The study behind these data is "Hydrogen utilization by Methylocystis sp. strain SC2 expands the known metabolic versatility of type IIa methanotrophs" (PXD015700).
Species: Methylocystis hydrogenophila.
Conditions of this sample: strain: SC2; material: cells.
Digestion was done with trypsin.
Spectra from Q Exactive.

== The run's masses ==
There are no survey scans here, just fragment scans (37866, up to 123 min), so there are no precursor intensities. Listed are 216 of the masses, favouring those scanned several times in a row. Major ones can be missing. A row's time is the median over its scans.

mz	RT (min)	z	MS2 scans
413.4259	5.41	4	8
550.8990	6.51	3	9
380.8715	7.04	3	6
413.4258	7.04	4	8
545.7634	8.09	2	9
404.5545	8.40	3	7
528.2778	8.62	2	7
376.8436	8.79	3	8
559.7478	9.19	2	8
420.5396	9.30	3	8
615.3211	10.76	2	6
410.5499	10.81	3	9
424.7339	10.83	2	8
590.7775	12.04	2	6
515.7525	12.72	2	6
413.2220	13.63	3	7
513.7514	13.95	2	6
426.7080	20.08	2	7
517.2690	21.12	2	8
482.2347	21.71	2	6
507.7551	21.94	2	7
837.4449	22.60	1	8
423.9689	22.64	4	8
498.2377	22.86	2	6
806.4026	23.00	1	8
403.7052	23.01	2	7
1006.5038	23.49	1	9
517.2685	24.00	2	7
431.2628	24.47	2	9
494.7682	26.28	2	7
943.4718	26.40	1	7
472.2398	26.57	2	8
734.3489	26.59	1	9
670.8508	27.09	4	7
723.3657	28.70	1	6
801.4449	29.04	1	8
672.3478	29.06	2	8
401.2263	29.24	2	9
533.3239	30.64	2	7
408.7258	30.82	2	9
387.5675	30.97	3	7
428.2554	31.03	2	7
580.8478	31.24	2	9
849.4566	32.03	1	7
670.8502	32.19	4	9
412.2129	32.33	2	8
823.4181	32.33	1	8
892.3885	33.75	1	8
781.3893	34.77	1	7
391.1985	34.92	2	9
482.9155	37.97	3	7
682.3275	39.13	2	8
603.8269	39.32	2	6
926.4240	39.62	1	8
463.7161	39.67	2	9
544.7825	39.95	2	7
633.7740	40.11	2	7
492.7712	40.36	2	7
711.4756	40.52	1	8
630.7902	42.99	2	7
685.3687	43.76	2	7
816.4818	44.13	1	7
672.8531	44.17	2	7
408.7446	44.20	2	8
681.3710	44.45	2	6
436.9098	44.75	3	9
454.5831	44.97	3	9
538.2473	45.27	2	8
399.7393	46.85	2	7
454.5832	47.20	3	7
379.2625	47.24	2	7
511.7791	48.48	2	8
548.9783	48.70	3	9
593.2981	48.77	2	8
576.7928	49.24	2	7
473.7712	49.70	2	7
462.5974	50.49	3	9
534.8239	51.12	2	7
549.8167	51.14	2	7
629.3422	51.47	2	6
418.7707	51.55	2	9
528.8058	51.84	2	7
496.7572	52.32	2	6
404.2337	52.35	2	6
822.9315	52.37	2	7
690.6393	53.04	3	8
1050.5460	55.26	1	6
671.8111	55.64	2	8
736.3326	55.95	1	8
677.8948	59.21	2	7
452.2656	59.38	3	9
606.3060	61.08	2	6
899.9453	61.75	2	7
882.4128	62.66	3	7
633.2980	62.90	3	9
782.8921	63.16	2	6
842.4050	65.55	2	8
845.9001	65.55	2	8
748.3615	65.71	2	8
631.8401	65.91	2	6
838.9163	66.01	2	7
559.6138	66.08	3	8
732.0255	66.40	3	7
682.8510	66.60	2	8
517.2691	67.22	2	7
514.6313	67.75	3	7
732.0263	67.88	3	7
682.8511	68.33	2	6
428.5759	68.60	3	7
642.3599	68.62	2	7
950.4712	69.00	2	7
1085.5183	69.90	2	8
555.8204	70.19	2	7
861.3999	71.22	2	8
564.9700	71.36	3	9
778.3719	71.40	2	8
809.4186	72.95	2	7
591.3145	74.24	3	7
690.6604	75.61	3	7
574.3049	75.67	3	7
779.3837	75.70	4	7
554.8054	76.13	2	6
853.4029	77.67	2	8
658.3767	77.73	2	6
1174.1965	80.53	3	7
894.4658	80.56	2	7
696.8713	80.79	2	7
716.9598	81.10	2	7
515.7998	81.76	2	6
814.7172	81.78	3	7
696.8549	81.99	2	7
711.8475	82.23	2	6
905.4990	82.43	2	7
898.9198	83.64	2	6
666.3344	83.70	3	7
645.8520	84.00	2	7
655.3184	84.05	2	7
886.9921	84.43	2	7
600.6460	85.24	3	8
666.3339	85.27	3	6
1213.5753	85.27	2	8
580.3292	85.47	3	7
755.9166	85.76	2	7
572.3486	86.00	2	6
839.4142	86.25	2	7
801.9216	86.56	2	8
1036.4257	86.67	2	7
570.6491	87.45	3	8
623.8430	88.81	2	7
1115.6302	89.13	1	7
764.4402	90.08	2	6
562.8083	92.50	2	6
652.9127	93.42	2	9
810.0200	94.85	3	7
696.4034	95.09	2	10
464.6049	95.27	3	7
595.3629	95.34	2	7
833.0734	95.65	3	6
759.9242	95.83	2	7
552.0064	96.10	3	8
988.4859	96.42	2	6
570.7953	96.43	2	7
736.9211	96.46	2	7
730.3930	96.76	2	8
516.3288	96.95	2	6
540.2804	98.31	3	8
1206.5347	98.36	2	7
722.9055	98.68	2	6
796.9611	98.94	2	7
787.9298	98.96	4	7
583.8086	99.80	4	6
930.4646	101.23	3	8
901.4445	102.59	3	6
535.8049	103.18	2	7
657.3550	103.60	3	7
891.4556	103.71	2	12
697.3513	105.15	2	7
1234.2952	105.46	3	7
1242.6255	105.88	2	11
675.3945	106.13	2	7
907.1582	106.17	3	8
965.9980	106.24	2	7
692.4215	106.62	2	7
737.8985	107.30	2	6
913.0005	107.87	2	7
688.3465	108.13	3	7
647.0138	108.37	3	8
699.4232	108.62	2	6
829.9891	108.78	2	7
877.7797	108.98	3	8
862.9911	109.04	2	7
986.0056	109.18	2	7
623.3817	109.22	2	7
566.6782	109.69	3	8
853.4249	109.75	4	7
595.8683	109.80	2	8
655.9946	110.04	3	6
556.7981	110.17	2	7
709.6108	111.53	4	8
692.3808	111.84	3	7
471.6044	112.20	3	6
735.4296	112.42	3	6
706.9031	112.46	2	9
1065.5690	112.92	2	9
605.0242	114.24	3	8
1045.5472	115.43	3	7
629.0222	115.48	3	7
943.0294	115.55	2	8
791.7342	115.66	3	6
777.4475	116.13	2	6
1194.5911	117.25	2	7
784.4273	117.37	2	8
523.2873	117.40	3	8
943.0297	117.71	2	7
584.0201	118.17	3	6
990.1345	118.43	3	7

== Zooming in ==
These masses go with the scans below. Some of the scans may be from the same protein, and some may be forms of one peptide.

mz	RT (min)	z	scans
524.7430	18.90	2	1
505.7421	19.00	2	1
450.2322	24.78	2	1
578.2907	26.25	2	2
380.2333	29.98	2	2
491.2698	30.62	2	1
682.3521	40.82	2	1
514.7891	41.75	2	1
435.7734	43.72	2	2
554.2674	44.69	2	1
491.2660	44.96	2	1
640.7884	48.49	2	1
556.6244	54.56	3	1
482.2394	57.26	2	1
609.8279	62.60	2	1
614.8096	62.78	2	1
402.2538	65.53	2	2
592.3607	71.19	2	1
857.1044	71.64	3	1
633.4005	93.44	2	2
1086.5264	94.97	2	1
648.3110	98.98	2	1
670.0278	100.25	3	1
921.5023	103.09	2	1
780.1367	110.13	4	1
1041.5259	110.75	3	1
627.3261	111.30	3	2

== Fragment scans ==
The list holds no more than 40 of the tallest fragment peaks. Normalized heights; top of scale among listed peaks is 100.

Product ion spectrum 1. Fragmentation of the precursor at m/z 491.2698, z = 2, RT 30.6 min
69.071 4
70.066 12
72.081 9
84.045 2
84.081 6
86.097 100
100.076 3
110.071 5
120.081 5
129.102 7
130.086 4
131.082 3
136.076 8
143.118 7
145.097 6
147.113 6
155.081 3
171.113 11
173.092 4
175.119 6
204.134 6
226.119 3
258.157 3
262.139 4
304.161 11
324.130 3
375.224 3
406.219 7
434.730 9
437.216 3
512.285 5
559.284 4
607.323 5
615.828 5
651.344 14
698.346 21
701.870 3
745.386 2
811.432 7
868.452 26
Ion assignments:
* 86.10 = Imm-L/I
* 868.45 = y8
* 698.35 = y6
* 304.16 = b6^2
* 171.11 = b2
* 434.73 = y8^2
* 406.22 = y7^2
* 129.10 = y1-H2O
* 811.43 = y7
* 143.12 = a2
* 147.11 = y1
* 84.08 = Imm-K-NH3
* 110.07 = Imm-H
* 512.29 = y4
* 607.32 = b6
* 262.14 = y2
* 130.09 = y1-NH3
* 324.13 = internal GEH
* 437.22 = internal IGEH
* 375.22 = y3
* 84.05 = Imm-E-H2O
Match: IGIGEHIDK [99%]
From: MBL fold metallo-hydrolase (F7D13_09800, A0ABX6EIP1, Methylocystis rosea)

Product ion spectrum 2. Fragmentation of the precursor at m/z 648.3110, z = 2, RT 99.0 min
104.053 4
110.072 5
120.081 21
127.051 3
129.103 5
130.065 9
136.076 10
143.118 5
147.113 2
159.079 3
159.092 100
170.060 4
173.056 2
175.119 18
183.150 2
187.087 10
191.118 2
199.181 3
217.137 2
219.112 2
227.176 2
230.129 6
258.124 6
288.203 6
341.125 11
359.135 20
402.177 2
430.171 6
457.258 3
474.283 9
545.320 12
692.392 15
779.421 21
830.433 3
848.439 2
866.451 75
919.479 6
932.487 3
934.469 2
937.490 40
Ion assignments:
* 159.09 = Imm-W
* 866.45 = y7
* 937.49 = y8
* 779.42 = y6
* 120.08 = Imm-F
* 359.14 = b3
* 175.12 = y1
* 692.39 = y5
* 545.32 = y4
* 341.13 = b3-H2O
* 474.28 = y3
* 288.20 = y2
* 230.13 = internal WA-CO
* 430.17 = b4
* 919.48 = y8-H2O
* 258.12 = internal WA
* 457.26 = y3-NH3
* 402.18 = a4
* 191.12 = internal FA-CO
* 848.44 = y7-H2O
* 219.11 = internal FA
* 173.06 = b2
Match: GDWASSFAWLR [99%]
From: Glycoside hydrolase family 2 (F7D13_12780, A0ABX6ELP5, Methylocystis rosea)

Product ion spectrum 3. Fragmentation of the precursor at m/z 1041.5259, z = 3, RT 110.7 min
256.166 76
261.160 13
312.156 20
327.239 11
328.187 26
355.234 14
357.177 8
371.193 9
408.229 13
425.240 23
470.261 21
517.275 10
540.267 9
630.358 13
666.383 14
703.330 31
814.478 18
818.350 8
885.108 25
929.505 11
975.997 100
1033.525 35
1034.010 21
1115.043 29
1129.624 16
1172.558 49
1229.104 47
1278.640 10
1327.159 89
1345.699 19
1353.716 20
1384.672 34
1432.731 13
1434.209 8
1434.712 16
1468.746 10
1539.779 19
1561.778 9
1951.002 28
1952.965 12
Ion assignments:
* 976.00 = y20^2
* 1327.16 = y26^2
* 256.17 = b3
* 1172.56 = y23^2
* 1229.10 = y24^2
* 1384.67 = y27^2
* 703.33 = internal PVLDYD
* 1115.04 = y22^2
* 1951.00 = y20
* 328.19 = internal IVD
* 425.24 = internal IVDP
* 470.26 = b5
* 312.16 = internal VDP
* 1353.72 = y13
* 1539.78 = y15
* 814.48 = y8
* 1129.62 = y11
* 1434.71 = y28^2+i
* 355.23 = b4
* 666.38 = b7
* 630.36 = y6
* 929.51 = y9
* 327.24 = a4
* 517.28 = y5
* 1468.75 = y14
* 1278.64 = y25^2
* 1434.21 = y28^2
Match: AAIVDPVLDYDPASGVADSHSIDAILAEAAR [99%]
From: MBL fold metallo-hydrolase (F7D13_09800, A0ABX6EIP1, Methylocystis rosea)
Probable second peptide in the scan: LFFLESPTNPGLEVYDLK (2+, m/z 1041.54): b2 261.16, b3 408.23, y12 1345.70, y13 1432.73, y14 1561.78

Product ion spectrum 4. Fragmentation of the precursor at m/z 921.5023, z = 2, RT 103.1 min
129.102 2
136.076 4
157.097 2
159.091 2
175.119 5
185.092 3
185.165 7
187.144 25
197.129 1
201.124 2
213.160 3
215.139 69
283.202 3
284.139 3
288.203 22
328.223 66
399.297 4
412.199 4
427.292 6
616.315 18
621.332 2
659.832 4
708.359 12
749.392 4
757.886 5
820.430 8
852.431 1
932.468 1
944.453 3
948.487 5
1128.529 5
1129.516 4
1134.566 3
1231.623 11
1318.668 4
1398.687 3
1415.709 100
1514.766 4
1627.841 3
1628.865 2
Ion assignments:
* 1415.71 = y12
* 215.14 = b2
* 328.22 = b3
* 187.14 = a2
* 288.20 = y2
* 616.32 = y10^2
* 708.36 = y12^2
* 1231.62 = y10
* 820.43 = y7
* 185.17 = internal LV-CO
* 427.29 = b4
* 175.12 = y1
* 948.49 = y8
* 757.89 = y13^2
* 1318.67 = y11
* 399.30 = a4
* 1514.77 = y13
* 412.20 = internal PWQ
* 659.83 = y11^2
* 749.39 = y6
* 185.09 = internal PS
* 1398.69 = y12-NH3
* 213.16 = internal LV
* 284.14 = internal PW
* 1134.57 = y9
* 1627.84 = y14
* 159.09 = Imm-W
* 621.33 = y5
* 157.10 = internal PS-CO
* 197.13 = b2-H2O
Match: TILVPSPWQAQFADLR [99%]
From: Glycoside hydrolase family 2 (F7D13_12780, A0ABX6ELP5, Methylocystis rosea)

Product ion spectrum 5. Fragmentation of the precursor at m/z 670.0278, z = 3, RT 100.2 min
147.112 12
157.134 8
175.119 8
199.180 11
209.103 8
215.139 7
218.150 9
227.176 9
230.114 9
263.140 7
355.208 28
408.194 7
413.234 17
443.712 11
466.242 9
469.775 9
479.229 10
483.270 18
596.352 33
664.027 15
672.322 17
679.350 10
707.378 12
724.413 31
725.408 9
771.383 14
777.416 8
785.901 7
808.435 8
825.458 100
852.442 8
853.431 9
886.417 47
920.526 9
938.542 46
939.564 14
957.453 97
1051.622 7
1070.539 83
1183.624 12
Ion assignments:
* 825.46 = y7
* 957.45 = b9
* 1070.54 = b10
* 886.42 = b8
* 938.54 = y8
* 596.35 = y5
* 724.41 = y6
* 355.21 = y3
* 483.27 = y4
* 672.32 = b6
* 413.23 = y7^2
* 664.03 = parent-H2O^3
* 771.38 = b7
* 707.38 = y6-NH3
* 147.11 = y1
* 1183.62 = b11
* 443.71 = b8^2
* 199.18 = internal IL-CO
* 479.23 = b9^2
* 469.78 = y8^2
* 230.11 = internal TQ
* 218.15 = y2
* 227.18 = internal IL
* 920.53 = y8-H2O
* 466.24 = y4-NH3
* 209.10 = internal HA
* 808.44 = y7-NH3
* 1051.62 = y9
* 215.14 = internal LT
* 263.14 = b5-H2O^2
Match: KGIDEEVDAILTQLQHAK [99%]
From: GTPase Era (era, A0ABX6ELK0, Methylocystis rosea)

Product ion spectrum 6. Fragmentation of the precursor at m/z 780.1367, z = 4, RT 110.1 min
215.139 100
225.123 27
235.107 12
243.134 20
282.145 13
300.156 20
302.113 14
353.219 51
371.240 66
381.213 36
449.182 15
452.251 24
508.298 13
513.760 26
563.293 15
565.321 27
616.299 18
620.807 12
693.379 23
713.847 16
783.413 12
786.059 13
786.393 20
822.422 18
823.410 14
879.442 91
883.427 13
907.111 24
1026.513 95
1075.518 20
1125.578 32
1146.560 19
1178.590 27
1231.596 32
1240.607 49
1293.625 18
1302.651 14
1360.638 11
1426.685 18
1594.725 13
Ion assignments: -
Match: unassigned

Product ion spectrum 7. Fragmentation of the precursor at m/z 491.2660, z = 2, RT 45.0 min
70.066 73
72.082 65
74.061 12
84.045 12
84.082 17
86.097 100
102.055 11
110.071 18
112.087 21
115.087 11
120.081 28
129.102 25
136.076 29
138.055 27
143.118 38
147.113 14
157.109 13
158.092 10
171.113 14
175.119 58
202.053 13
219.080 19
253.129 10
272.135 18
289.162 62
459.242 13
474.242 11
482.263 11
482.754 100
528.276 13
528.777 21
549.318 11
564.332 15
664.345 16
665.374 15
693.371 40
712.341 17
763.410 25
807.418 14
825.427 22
Ion assignments:
* 86.10 = Imm-L/I
* 482.75 = parent-NH3^2
* 289.16 = y2
* 175.12 = y1
* 693.37 = b5
* 120.08 = Imm-F
* 825.43 = y6
* 112.09 = Imm-R-NH3
* 272.14 = y2-NH3
* 712.34 = y5
* 564.33 = b4
* 665.37 = a5
* 807.42 = b6
* 157.11 = y1-H2O
* 84.05 = Imm-E-H2O
* 482.26 = parent-H2O^2
* 102.06 = Imm-E
* 158.09 = y1-NH3
Match: RLFFENR [99%]
From: C-type cytochrome (F7D13_14950, A0ABX6ELD8, Methylocystis rosea)

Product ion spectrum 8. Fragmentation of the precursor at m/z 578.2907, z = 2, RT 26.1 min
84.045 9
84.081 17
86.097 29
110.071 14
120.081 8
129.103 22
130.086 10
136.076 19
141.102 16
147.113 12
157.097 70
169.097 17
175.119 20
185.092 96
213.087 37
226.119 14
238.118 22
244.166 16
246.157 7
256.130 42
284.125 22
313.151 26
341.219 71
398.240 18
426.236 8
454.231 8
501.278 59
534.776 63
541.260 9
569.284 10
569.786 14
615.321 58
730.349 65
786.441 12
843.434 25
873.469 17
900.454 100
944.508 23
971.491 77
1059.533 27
Ion assignments:
* 900.45 = y9
* 185.09 = b2
* 971.49 = y10
* 157.10 = a2
* 730.35 = y7
* 534.78 = y11^2
* 501.28 = y5
* 615.32 = y6
* 256.13 = b3
* 86.10 = Imm-L/I
* 313.15 = b4
* 843.43 = y8
* 238.12 = b3-H2O
* 175.12 = y1
* 398.24 = a5
* 169.10 = internal PA
* 141.10 = internal PA-CO
* 226.12 = internal PAG
* 569.28 = parent-H2O^2
* 541.26 = b6
* 426.24 = b5
* 454.23 = internal PAGLD
* 246.16 = y2
Match: SPAGLDNPSAAR [99%]
From: Methionine aminopeptidase (map, A0A3G8M0G9, Methylocystis rosea)

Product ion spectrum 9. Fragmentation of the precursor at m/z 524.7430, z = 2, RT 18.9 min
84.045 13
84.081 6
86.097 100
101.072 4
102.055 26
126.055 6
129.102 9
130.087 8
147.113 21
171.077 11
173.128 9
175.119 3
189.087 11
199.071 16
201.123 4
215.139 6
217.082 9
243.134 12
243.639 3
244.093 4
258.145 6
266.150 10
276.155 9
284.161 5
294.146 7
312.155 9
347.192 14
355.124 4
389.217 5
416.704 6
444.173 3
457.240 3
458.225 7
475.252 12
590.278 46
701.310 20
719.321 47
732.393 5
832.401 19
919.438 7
Ion assignments:
* 86.10 = Imm-L/I
* 719.32 = y6
* 590.28 = y5
* 102.06 = a1
* 147.11 = y1
* 701.31 = y6-H2O
* 832.40 = y7
* 199.07 = b2-H2O
* 347.19 = y3
* 84.05 = Imm-E-H2O
* 243.13 = internal LE
* 475.25 = y4
* 189.09 = a2
* 129.10 = y1-H2O
* 217.08 = b2
* 173.13 = internal SL-CO
* 276.16 = y2
* 312.16 = b3-H2O
* 130.09 = y1-NH3
* 458.23 = y4-NH3
* 919.44 = y8
* 215.14 = internal LE-CO
* 258.15 = y2-H2O
* 416.70 = y7^2
* 84.08 = Imm-K-NH3
* 201.12 = internal SL
* 101.07 = Imm-Q
* 244.09 = internal DQ
* 444.17 = internal EDQA
* 457.24 = y4-H2O
Match: ESLEDQAEK [99%]
From: C-type cytochrome (F7D13_14950, A0ABX6ELD8, Methylocystis rosea)

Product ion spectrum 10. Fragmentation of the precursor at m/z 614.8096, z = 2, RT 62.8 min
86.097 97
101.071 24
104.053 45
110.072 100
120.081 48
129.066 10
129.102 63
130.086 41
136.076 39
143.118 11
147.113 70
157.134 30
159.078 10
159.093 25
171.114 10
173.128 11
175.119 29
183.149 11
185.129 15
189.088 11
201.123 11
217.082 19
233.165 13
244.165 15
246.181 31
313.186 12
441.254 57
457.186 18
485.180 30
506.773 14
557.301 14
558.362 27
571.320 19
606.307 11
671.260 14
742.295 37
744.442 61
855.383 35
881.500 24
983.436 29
Ion assignments:
* 110.07 = Imm-H
* 86.10 = Imm-L/I
* 147.11 = y1
* 129.10 = y1-H2O
* 744.44 = y6
* 441.25 = y7^2
* 104.05 = Imm-M
* 130.09 = y1-NH3
* 742.30 = b6
* 855.38 = b7
* 246.18 = y2
* 485.18 = b4
* 157.13 = internal AL-CO
* 983.44 = b8
* 558.36 = y5
* 159.09 = Imm-W
* 881.50 = y7
* 101.07 = Imm-Q
* 217.08 = b2
* 457.19 = a4
* 185.13 = internal AL
* 557.30 = y9^2
* 506.77 = y8^2
* 671.26 = b5
* 313.19 = internal ALQ
* 189.09 = a2
Match: DTMHWALQVK [99%]
From: Thiamine pyrophosphate-binding protein (EHO51_01525, A0A3G8M0S9, Methylocystis rosea)

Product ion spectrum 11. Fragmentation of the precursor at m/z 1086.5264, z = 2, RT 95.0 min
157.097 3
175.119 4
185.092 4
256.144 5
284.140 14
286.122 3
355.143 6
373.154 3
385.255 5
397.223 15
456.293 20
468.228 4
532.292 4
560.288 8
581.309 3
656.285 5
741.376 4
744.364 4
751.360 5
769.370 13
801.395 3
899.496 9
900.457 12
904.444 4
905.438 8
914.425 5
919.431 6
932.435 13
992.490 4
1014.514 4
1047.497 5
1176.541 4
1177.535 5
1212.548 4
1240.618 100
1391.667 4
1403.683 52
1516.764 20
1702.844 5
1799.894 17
Ion assignments:
* 1240.62 = y11
* 1403.68 = y12
* 1516.76 = y13
* 456.29 = y4
* 1799.89 = y15
* 397.22 = internal PWL
* 284.14 = internal PW
* 932.44 = b8
* 769.37 = b7
* 900.46 = y15^2
* 899.50 = y8
* 560.29 = internal PWLY
* 355.14 = b4-H2O
* 385.26 = y3
* 656.29 = b6
* 1702.84 = y14
* 751.36 = b7-H2O
* 256.14 = internal PW-CO
* 914.43 = b8-H2O
* 175.12 = y1
* 741.38 = a7
* 1014.51 = y9
* 904.44 = a8
* 992.49 = y17^2
* 468.23 = internal PSPW
* 185.09 = internal PS
* 157.10 = internal PS-CO
* 286.12 = b3
* 581.31 = internal PSPWL
* 373.15 = b4
Match: MGPSPWLYPEDQLSDAPLR [99%]
From: GTPase Era (era, A0ABX6ELK0, Methylocystis rosea)

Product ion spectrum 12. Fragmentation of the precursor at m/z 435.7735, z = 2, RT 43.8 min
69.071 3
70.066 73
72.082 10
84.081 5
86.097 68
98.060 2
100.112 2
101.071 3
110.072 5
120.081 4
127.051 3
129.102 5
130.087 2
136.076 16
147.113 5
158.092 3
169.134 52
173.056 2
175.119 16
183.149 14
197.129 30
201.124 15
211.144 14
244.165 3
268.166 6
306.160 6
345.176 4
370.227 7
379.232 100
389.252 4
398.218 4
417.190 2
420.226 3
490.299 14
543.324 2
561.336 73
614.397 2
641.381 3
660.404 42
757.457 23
Ion assignments:
* 379.23 = y7^2
* 70.07 = Imm-P
* 561.34 = y5
* 86.10 = Imm-L/I
* 169.13 = internal PV-CO
* 660.40 = y6
* 197.13 = internal PV
* 757.46 = y7
* 175.12 = y1
* 211.14 = b2
* 490.30 = y4
* 183.15 = a2
* 72.08 = Imm-V
* 370.23 = y7-H2O^2
* 268.17 = internal PVA
* 389.25 = y3
* 158.09 = y1-NH3
* 543.32 = y5-H2O
Match: IPVATTLR [99%]
From: Thiamine pyrophosphate-binding protein (EHO51_01525, A0A3G8M0S9, Methylocystis rosea)

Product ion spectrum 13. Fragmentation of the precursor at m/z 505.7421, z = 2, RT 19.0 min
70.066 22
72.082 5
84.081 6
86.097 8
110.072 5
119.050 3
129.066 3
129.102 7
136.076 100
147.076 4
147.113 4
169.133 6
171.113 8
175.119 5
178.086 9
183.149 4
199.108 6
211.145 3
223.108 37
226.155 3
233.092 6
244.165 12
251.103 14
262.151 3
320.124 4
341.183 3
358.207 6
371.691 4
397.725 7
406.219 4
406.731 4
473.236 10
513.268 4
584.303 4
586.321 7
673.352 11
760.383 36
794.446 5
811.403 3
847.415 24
Ion assignments: -
Match: unidentified

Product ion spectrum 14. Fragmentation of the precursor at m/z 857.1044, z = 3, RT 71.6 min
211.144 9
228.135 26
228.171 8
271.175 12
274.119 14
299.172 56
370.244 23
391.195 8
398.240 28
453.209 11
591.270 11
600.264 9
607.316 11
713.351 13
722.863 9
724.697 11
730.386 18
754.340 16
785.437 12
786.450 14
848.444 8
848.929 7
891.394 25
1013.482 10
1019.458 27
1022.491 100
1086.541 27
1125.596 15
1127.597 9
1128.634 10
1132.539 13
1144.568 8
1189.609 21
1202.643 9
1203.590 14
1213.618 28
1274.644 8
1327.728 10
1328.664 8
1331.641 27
Ion assignments:
* 1022.49 = y20^2
* 299.17 = b4
* 398.24 = b5
* 1019.46 = y8
* 1086.54 = y21^2
* 1331.64 = y12
* 228.14 = b3
* 891.39 = y7
* 370.24 = a5
* 754.34 = y6
* 1125.60 = b13
* 1203.59 = y10
* 1132.54 = y9
* 271.18 = a4
* 591.27 = y5
* 1013.48 = y20-H2O^2
* 722.86 = y13^2
* 228.17 = internal VK
* 391.20 = y3
Match: GVAAVKPGATTGDIGAAIQHYAESER [99%]
From: Methionine aminopeptidase (map, A0A3G8M0G9, Methylocystis rosea)

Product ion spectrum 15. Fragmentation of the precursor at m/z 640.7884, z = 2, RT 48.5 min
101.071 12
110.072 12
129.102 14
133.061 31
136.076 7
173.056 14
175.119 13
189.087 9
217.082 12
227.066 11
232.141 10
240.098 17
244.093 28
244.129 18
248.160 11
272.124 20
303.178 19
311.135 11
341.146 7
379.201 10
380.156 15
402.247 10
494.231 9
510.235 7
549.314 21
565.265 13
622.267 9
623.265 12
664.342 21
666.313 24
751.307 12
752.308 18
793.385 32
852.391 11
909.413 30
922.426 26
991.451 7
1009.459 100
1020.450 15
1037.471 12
Ion assignments:
* 1009.46 = y9
* 793.39 = y7
* 922.43 = y8
* 549.31 = y5
* 664.34 = y6
* 272.12 = b3
* 303.18 = y3
* 244.13 = a3
* 173.06 = b2
* 175.12 = y1
* 217.08 = internal SE
* 402.25 = y4
* 232.14 = y2
* 189.09 = internal SE-CO
* 341.15 = b4-H2O
* 991.45 = y9-H2O
Match: DGVSEEDFVAGR [99%]
From: MBL fold metallo-hydrolase (F7D13_09800, A0ABX6EIP1, Methylocystis rosea)

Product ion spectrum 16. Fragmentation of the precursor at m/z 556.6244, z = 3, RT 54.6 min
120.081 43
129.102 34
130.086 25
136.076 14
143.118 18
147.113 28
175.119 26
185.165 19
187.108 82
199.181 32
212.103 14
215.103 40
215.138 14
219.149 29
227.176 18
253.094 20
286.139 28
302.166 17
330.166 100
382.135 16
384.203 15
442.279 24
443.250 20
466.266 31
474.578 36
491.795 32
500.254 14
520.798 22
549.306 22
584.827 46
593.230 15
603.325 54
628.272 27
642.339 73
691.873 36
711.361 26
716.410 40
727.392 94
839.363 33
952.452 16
Ion assignments:
* 603.33 = y5
* 120.08 = Imm-F
* 716.41 = y6
* 474.58 = y12^3
* 129.10 = y1-H2O
* 839.36 = b7
* 466.27 = y4
* 219.15 = a2
* 147.11 = y1
* 628.27 = b5
* 711.36 = y12^2
* 130.09 = y1-NH3
* 520.80 = y9^2
* 302.17 = y5^2
* 952.45 = b8
* 382.14 = internal HDE
* 384.20 = b3
* 136.08 = Imm-Y
Match: VFHDEPNILHYGVK [99%]
From: Methionine aminopeptidase (map, A0A3G8M0G9, Methylocystis rosea)

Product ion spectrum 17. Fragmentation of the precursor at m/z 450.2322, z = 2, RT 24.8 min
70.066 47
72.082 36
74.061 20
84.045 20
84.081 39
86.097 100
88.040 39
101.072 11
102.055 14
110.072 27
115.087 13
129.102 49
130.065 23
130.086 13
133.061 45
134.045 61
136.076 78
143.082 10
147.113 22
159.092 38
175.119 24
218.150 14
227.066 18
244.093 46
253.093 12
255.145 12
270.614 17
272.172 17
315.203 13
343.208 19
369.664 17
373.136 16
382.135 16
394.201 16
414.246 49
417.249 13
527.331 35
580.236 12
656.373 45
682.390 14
Ion assignments:
* 86.10 = Imm-L/I
* 414.25 = y4
* 70.07 = Imm-P
* 244.09 = b2
* 656.37 = y6
* 88.04 = a1
* 527.33 = y5
* 175.12 = y1
* 84.05 = Imm-E-H2O
* 343.21 = y3
* 227.07 = b2-NH3
* 272.17 = y2
* 373.14 = b3
* 102.06 = Imm-E
* 115.09 = internal AA-CO
* 255.15 = y2-NH3
* 101.07 = Imm-Q
* 143.08 = internal AA
Match: DQELAAPR [99%]
From: MBL fold metallo-hydrolase (F7D13_09800, A0ABX6EIP1, Methylocystis rosea)

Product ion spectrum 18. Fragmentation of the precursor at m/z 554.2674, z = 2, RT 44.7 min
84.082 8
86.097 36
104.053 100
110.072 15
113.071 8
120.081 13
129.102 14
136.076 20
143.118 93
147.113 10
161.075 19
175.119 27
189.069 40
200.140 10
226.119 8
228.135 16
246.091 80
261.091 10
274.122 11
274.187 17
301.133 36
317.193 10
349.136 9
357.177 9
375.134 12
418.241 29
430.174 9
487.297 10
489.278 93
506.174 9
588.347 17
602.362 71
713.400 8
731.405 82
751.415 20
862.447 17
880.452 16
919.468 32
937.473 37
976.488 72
Ion assignments:
* 104.05 = Imm-M
* 489.28 = y5
* 731.41 = y7
* 246.09 = b3
* 976.49 = y10
* 602.36 = y6
* 189.07 = b2
* 86.10 = Imm-L/I
* 919.47 = y9
* 418.24 = y4
* 175.12 = y1
* 161.08 = a2
* 862.45 = y8
* 375.13 = internal GGME
* 317.19 = y3
* 261.09 = internal ME
* 506.17 = b5
* 713.40 = y7-H2O
Match: MGGMEIATAAR [99%]
From: Thiamine pyrophosphate-binding protein (EHO51_01525, A0A3G8M0S9, Methylocystis rosea)

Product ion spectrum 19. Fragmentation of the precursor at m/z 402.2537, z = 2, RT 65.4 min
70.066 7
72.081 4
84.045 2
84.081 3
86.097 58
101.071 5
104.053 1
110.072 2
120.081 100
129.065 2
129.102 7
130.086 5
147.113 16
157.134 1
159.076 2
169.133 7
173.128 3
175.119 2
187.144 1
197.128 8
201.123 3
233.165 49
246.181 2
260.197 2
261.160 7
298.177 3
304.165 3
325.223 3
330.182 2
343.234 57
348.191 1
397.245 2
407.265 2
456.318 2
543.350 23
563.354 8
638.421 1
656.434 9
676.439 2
Ion assignments:
* 120.08 = Imm-F
* 86.10 = Imm-L/I
* 343.23 = y3
* 233.17 = a2
* 543.35 = y5
* 147.11 = y1
* 656.43 = y6
* 197.13 = internal PV
* 70.07 = Imm-P
* 261.16 = b2
* 129.10 = y1-H2O
* 169.13 = internal PV-CO
* 130.09 = y1-NH3
* 72.08 = Imm-V
* 201.12 = internal LS
* 84.08 = Imm-K-NH3
* 173.13 = internal LS-CO
* 298.18 = internal SIP
* 325.22 = y3-H2O
* 246.18 = y2
* 330.18 = b3-H2O
* 456.32 = y4
* 397.25 = internal SIPV
* 638.42 = y6-H2O
* 348.19 = b3
Match: FLSIPVK [99%]
From: MBL fold metallo-hydrolase (F7D13_09800, A0ABX6EIP1, Methylocystis rosea)

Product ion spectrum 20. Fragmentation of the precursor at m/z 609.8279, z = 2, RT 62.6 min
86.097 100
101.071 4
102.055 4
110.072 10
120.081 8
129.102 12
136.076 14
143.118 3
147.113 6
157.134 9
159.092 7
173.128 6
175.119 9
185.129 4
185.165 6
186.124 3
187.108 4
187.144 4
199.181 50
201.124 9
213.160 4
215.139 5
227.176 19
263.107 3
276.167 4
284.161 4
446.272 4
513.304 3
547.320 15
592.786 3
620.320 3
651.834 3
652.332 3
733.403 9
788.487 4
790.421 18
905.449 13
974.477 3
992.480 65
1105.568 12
Ion assignments:
* 86.10 = Imm-L/I
* 992.48 = y9
* 199.18 = a2
* 227.18 = b2
* 790.42 = y7
* 547.32 = y5
* 905.45 = y8
* 1105.57 = y10
* 175.12 = y1
* 733.40 = y6
* 201.12 = internal LS
* 159.09 = Imm-W
* 173.13 = internal LS-CO
* 446.27 = y4
* 276.17 = y2
* 974.48 = y9-H2O
Match: ILSDGWTAVTR [99%]
From: Methionine aminopeptidase (map, A0A3G8M0G9, Methylocystis rosea)

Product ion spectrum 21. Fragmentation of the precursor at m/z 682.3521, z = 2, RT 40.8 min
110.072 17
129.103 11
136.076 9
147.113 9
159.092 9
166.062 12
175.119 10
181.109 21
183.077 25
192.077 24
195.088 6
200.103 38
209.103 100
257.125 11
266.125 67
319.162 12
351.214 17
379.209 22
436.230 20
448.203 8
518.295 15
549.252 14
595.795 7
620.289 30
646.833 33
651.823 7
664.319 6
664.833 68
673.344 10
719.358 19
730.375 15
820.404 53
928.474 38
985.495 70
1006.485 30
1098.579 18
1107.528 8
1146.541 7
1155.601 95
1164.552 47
Ion assignments:
* 209.10 = b2
* 1155.60 = y11
* 985.50 = y9
* 266.13 = b3
* 928.47 = y8
* 646.83 = y12^2
* 379.21 = b4
* 181.11 = a2
* 436.23 = b5
* 1098.58 = y10
* 351.21 = a4
* 110.07 = Imm-H
* 730.38 = y6
* 518.30 = y4
* 175.12 = y1
* 673.34 = parent-H2O^2
* 195.09 = internal HG
Match: AHGLGPTPDELTR [99%]
From: Thiamine pyrophosphate-binding protein (EHO51_01525, A0A3G8M0S9, Methylocystis rosea)
Probable second peptide in the scan: AQGTWTVATEGDK (2+, m/z 682.33): y1 147.11, b2 200.10, b3 257.13, y3 319.16, y4 448.20, y5 549.25, y6 620.29, y7 719.36, y8 820.40, y9 1006.49, y10 1107.53, y11 1164.55

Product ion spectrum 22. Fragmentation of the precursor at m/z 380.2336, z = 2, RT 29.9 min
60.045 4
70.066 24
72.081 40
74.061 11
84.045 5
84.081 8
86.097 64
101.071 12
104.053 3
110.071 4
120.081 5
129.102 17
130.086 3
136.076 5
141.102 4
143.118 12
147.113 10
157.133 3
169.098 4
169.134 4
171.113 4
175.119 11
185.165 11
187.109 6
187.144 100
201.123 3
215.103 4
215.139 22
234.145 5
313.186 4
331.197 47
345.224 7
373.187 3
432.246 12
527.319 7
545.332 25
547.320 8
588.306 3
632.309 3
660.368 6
Ion assignments:
* 187.14 = a2
* 86.10 = Imm-L/I
* 331.20 = y3
* 545.33 = y5
* 70.07 = Imm-P
* 215.14 = b2
* 129.10 = y1-H2O
* 432.25 = y4
* 74.06 = a1
* 147.11 = y1
* 84.08 = Imm-K-NH3
* 527.32 = y5-H2O
* 234.15 = y2
* 313.19 = y3-H2O
* 60.05 = Imm-S
* 130.09 = y1-NH3
Match: TLLTPSK [95%]
From: C-type cytochrome (F7D13_14950, A0ABX6ELD8, Methylocystis rosea)

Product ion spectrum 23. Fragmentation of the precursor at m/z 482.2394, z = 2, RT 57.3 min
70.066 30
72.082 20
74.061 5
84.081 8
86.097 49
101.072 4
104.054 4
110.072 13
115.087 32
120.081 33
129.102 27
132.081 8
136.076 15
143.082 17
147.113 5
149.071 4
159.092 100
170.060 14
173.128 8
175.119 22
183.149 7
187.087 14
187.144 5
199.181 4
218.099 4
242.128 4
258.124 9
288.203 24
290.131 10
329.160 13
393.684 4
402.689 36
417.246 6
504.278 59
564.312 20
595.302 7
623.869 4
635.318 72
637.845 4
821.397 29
Ion assignments:
* 159.09 = Imm-W
* 635.32 = y5
* 504.28 = y4
* 86.10 = Imm-L/I
* 402.69 = y6-NH3^2
* 115.09 = a2
* 821.40 = y6
* 288.20 = y2
* 175.12 = y1
* 143.08 = b2
* 329.16 = b3
* 258.12 = internal AW
* 417.25 = y3
* 104.05 = Imm-M
Match: AAWMSEIR [99%]
From: Thiamine pyrophosphate-binding protein (EHO51_01525, A0A3G8M0S9, Methylocystis rosea)

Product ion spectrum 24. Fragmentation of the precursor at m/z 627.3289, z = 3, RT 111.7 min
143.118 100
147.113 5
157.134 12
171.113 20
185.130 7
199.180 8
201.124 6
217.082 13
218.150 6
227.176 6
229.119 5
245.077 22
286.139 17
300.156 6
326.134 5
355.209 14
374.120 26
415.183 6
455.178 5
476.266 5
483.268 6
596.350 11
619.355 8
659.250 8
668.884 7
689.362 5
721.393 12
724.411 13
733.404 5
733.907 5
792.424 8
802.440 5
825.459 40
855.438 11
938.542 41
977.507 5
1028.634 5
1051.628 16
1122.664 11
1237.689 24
Against scan 5, the neutral mass is about 128.10 Da lighter. Shared peaks include that scan's y2, y3, y4, y5, y6, y7, y8 and y9.
Ion assignments:
* 143.12 = a2
* 938.54 = y8
* 825.46 = y7
* 374.12 = internal DEE
* 1237.69 = y11
* 245.08 = internal DE
* 171.11 = b2
* 286.14 = b3
* 1051.63 = y9
* 355.21 = y3
* 217.08 = internal DE-CO
* 724.41 = y6
* 157.13 = internal AI-CO
* 855.44 = y15^2
* 596.35 = y5
* 1122.66 = y10
* 199.18 = internal IL-CO
* 619.36 = y11^2
* 185.13 = internal AI
* 668.88 = y12^2
* 483.27 = y4
* 300.16 = internal DAI
* 227.18 = internal IL
* 201.12 = y2-NH3
* 218.15 = y2
* 415.18 = b4
* 229.12 = internal ID
* 147.11 = y1
* 733.91 = y13^2+i
* 733.40 = y13^2
Match: GIDEEVDAILTQLQHAK [99%]
From: GTPase Era (era, A0ABX6ELK0, Methylocystis rosea)

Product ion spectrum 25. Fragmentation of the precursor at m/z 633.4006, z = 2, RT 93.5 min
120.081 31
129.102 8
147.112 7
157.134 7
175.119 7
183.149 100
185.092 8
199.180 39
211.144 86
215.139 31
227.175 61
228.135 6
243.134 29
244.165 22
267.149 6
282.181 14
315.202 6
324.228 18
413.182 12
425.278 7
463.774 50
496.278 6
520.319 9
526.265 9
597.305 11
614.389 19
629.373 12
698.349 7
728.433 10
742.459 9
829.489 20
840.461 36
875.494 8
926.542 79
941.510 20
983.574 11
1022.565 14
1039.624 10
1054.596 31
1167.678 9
Ion assignments:
* 926.54 = y8
* 227.18 = b2
* 463.77 = y8^2
* 199.18 = a2
* 829.49 = y7
* 324.23 = internal LLP
* 629.37 = y5
* 1039.62 = y9
* 742.46 = y6
* 520.32 = y9^2
* 175.12 = y1
Match: LLLPSIQVNIR [99%]
From: MBL fold metallo-hydrolase (F7D13_09800, A0ABX6EIP1, Methylocystis rosea)
Probable second peptide in the scan: LEFFNPIASVK (2+, m/z 632.85): y1 147.11, b2 243.13, y6 614.39, y7 728.43, y8 875.49, y9 1022.57

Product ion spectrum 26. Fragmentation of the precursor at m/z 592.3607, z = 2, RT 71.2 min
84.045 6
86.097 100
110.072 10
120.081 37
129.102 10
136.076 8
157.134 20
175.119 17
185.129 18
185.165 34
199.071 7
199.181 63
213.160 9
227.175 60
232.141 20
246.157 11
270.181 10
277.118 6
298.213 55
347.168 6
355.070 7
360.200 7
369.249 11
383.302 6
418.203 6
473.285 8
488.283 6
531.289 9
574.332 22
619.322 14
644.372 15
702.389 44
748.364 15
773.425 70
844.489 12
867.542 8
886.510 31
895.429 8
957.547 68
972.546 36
Ion assignments:
* 86.10 = Imm-L/I
* 773.43 = y7
* 957.55 = y9
* 199.18 = a2
* 227.18 = b2
* 298.21 = b3
* 702.39 = y6
* 886.51 = y8
* 574.33 = y5
* 157.13 = internal LA-CO
* 185.13 = internal LA
* 175.12 = y1
* 369.25 = internal LALA
* 246.16 = y2
* 473.29 = y4
* 360.20 = y3
* 84.05 = Imm-Q-NH3
Match: LLALAQTLNAR [99%]
From: GTPase Era (era, A0ABX6ELK0, Methylocystis rosea)

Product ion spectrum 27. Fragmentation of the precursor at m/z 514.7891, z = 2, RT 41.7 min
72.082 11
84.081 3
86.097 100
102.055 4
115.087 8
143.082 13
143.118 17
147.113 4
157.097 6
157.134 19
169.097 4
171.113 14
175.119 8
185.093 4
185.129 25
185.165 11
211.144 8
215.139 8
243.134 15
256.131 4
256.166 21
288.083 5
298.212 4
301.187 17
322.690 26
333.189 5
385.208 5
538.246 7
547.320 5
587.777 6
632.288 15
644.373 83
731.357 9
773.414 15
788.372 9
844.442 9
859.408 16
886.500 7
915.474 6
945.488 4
Ion assignments:
* 86.10 = Imm-L/I
* 644.37 = y6
* 322.69 = y6^2
* 185.13 = internal AL
* 256.17 = b3
* 157.13 = internal AL-CO
* 243.13 = internal LE
* 773.41 = y7
* 143.08 = b2
* 115.09 = a2
* 215.14 = internal TL
* 175.12 = y1
* 886.50 = y8
* 547.32 = y5
* 333.19 = y3
* 385.21 = b4
* 102.06 = Imm-E
Match: AALEPTLSAR [99%]
From: Thiamine pyrophosphate-binding protein (EHO51_01525, A0A3G8M0S9, Methylocystis rosea)

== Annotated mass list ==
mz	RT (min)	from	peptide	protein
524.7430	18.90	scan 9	ESLEDQAEK	C-type cytochrome (A0ABX6ELD8)
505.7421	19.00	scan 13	unknown	-
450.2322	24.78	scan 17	DQELAAPR	MBL fold metallo-hydrolase (A0ABX6EIP1)
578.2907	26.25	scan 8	SPAGLDNPSAAR	map
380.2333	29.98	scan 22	TLLTPSK	C-type cytochrome (A0ABX6ELD8)
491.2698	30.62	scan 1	IGIGEHIDK	MBL fold metallo-hydrolase (A0ABX6EIP1)
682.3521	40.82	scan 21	AHGLGPTPDELTR	Thiamine pyrophosphate-binding protein (A0A3G8M0S9)
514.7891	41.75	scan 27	AALEPTLSAR	Thiamine pyrophosphate-binding protein (A0A3G8M0S9)
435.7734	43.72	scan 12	IPVATTLR	Thiamine pyrophosphate-binding protein (A0A3G8M0S9)
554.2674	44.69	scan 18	MGGMEIATAAR	Thiamine pyrophosphate-binding protein (A0A3G8M0S9)
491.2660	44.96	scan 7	RLFFENR	C-type cytochrome (A0ABX6ELD8)
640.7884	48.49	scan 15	DGVSEEDFVAGR	MBL fold metallo-hydrolase (A0ABX6EIP1)
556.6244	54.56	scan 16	VFHDEPNILHYGVK	map
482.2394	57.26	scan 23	AAWMSEIR	Thiamine pyrophosphate-binding protein (A0A3G8M0S9)
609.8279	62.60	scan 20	ILSDGWTAVTR	map
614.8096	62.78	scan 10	DTMHWALQVK	Thiamine pyrophosphate-binding protein (A0A3G8M0S9)
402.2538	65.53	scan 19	FLSIPVK	MBL fold metallo-hydrolase (A0ABX6EIP1)
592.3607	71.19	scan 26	LLALAQTLNAR	era
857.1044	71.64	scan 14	GVAAVKPGATTGDIGAAIQHYAESER	map
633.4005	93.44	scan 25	LLLPSIQVNIR	MBL fold metallo-hydrolase (A0ABX6EIP1)
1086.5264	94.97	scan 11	MGPSPWLYPEDQLSDAPLR	era
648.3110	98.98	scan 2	GDWASSFAWLR	Glycoside hydrolase family 2 (A0ABX6ELP5)
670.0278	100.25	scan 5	KGIDEEVDAILTQLQHAK	era
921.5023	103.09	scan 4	TILVPSPWQAQFADLR	Glycoside hydrolase family 2 (A0ABX6ELP5)
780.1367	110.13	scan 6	unknown	-
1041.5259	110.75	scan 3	AAIVDPVLDYDPASGVADSHSIDAILAEAAR	MBL fold metallo-hydrolase (A0ABX6EIP1)
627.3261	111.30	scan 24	GIDEEVDAILTQLQHAK	era

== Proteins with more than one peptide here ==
- Scans 1, 3, 15, 17, 19 and 25: 6 peptides of MBL fold metallo-hydrolase (F7D13_09800, A0ABX6EIP1, Methylocystis rosea). These scans cover residues 30-60, 92-100, 233-244, 248-266 and 280-286 of its 295 residues.
- Scans 2 and 4: 2 peptides of Glycoside hydrolase family 2 (F7D13_12780, A0ABX6ELP5, Methylocystis rosea). These scans cover residues 28-43 and 787-797 of its 912 residues.
- Scans 5, 11, 24 and 26: 4 peptides of GTPase Era (era, A0ABX6ELK0, Methylocystis rosea). These scans cover residues 105-122, 140-150 and 178-196 of its 308 residues.
- Scans 7, 9 and 22: 3 peptides of C-type cytochrome (F7D13_14950, A0ABX6ELD8, Methylocystis rosea). These scans cover residues 69-75, 132-140 and 196-202 of its 353 residues.
- Scans 8, 14, 16 and 20: 4 peptides of Methionine aminopeptidase (map, A0A3G8M0G9, Methylocystis rosea). These scans cover residues 149-174, 189-202, 229-239 and 264-275 of its 278 residues.
- Scans 10, 12, 18, 21, 23 and 27: 6 peptides of Thiamine pyrophosphate-binding protein (EHO51_01525, A0A3G8M0S9, Methylocystis rosea). These scans cover residues 244-251, 298-307, 350-367, 466-476 and 498-510 of its 578 residues.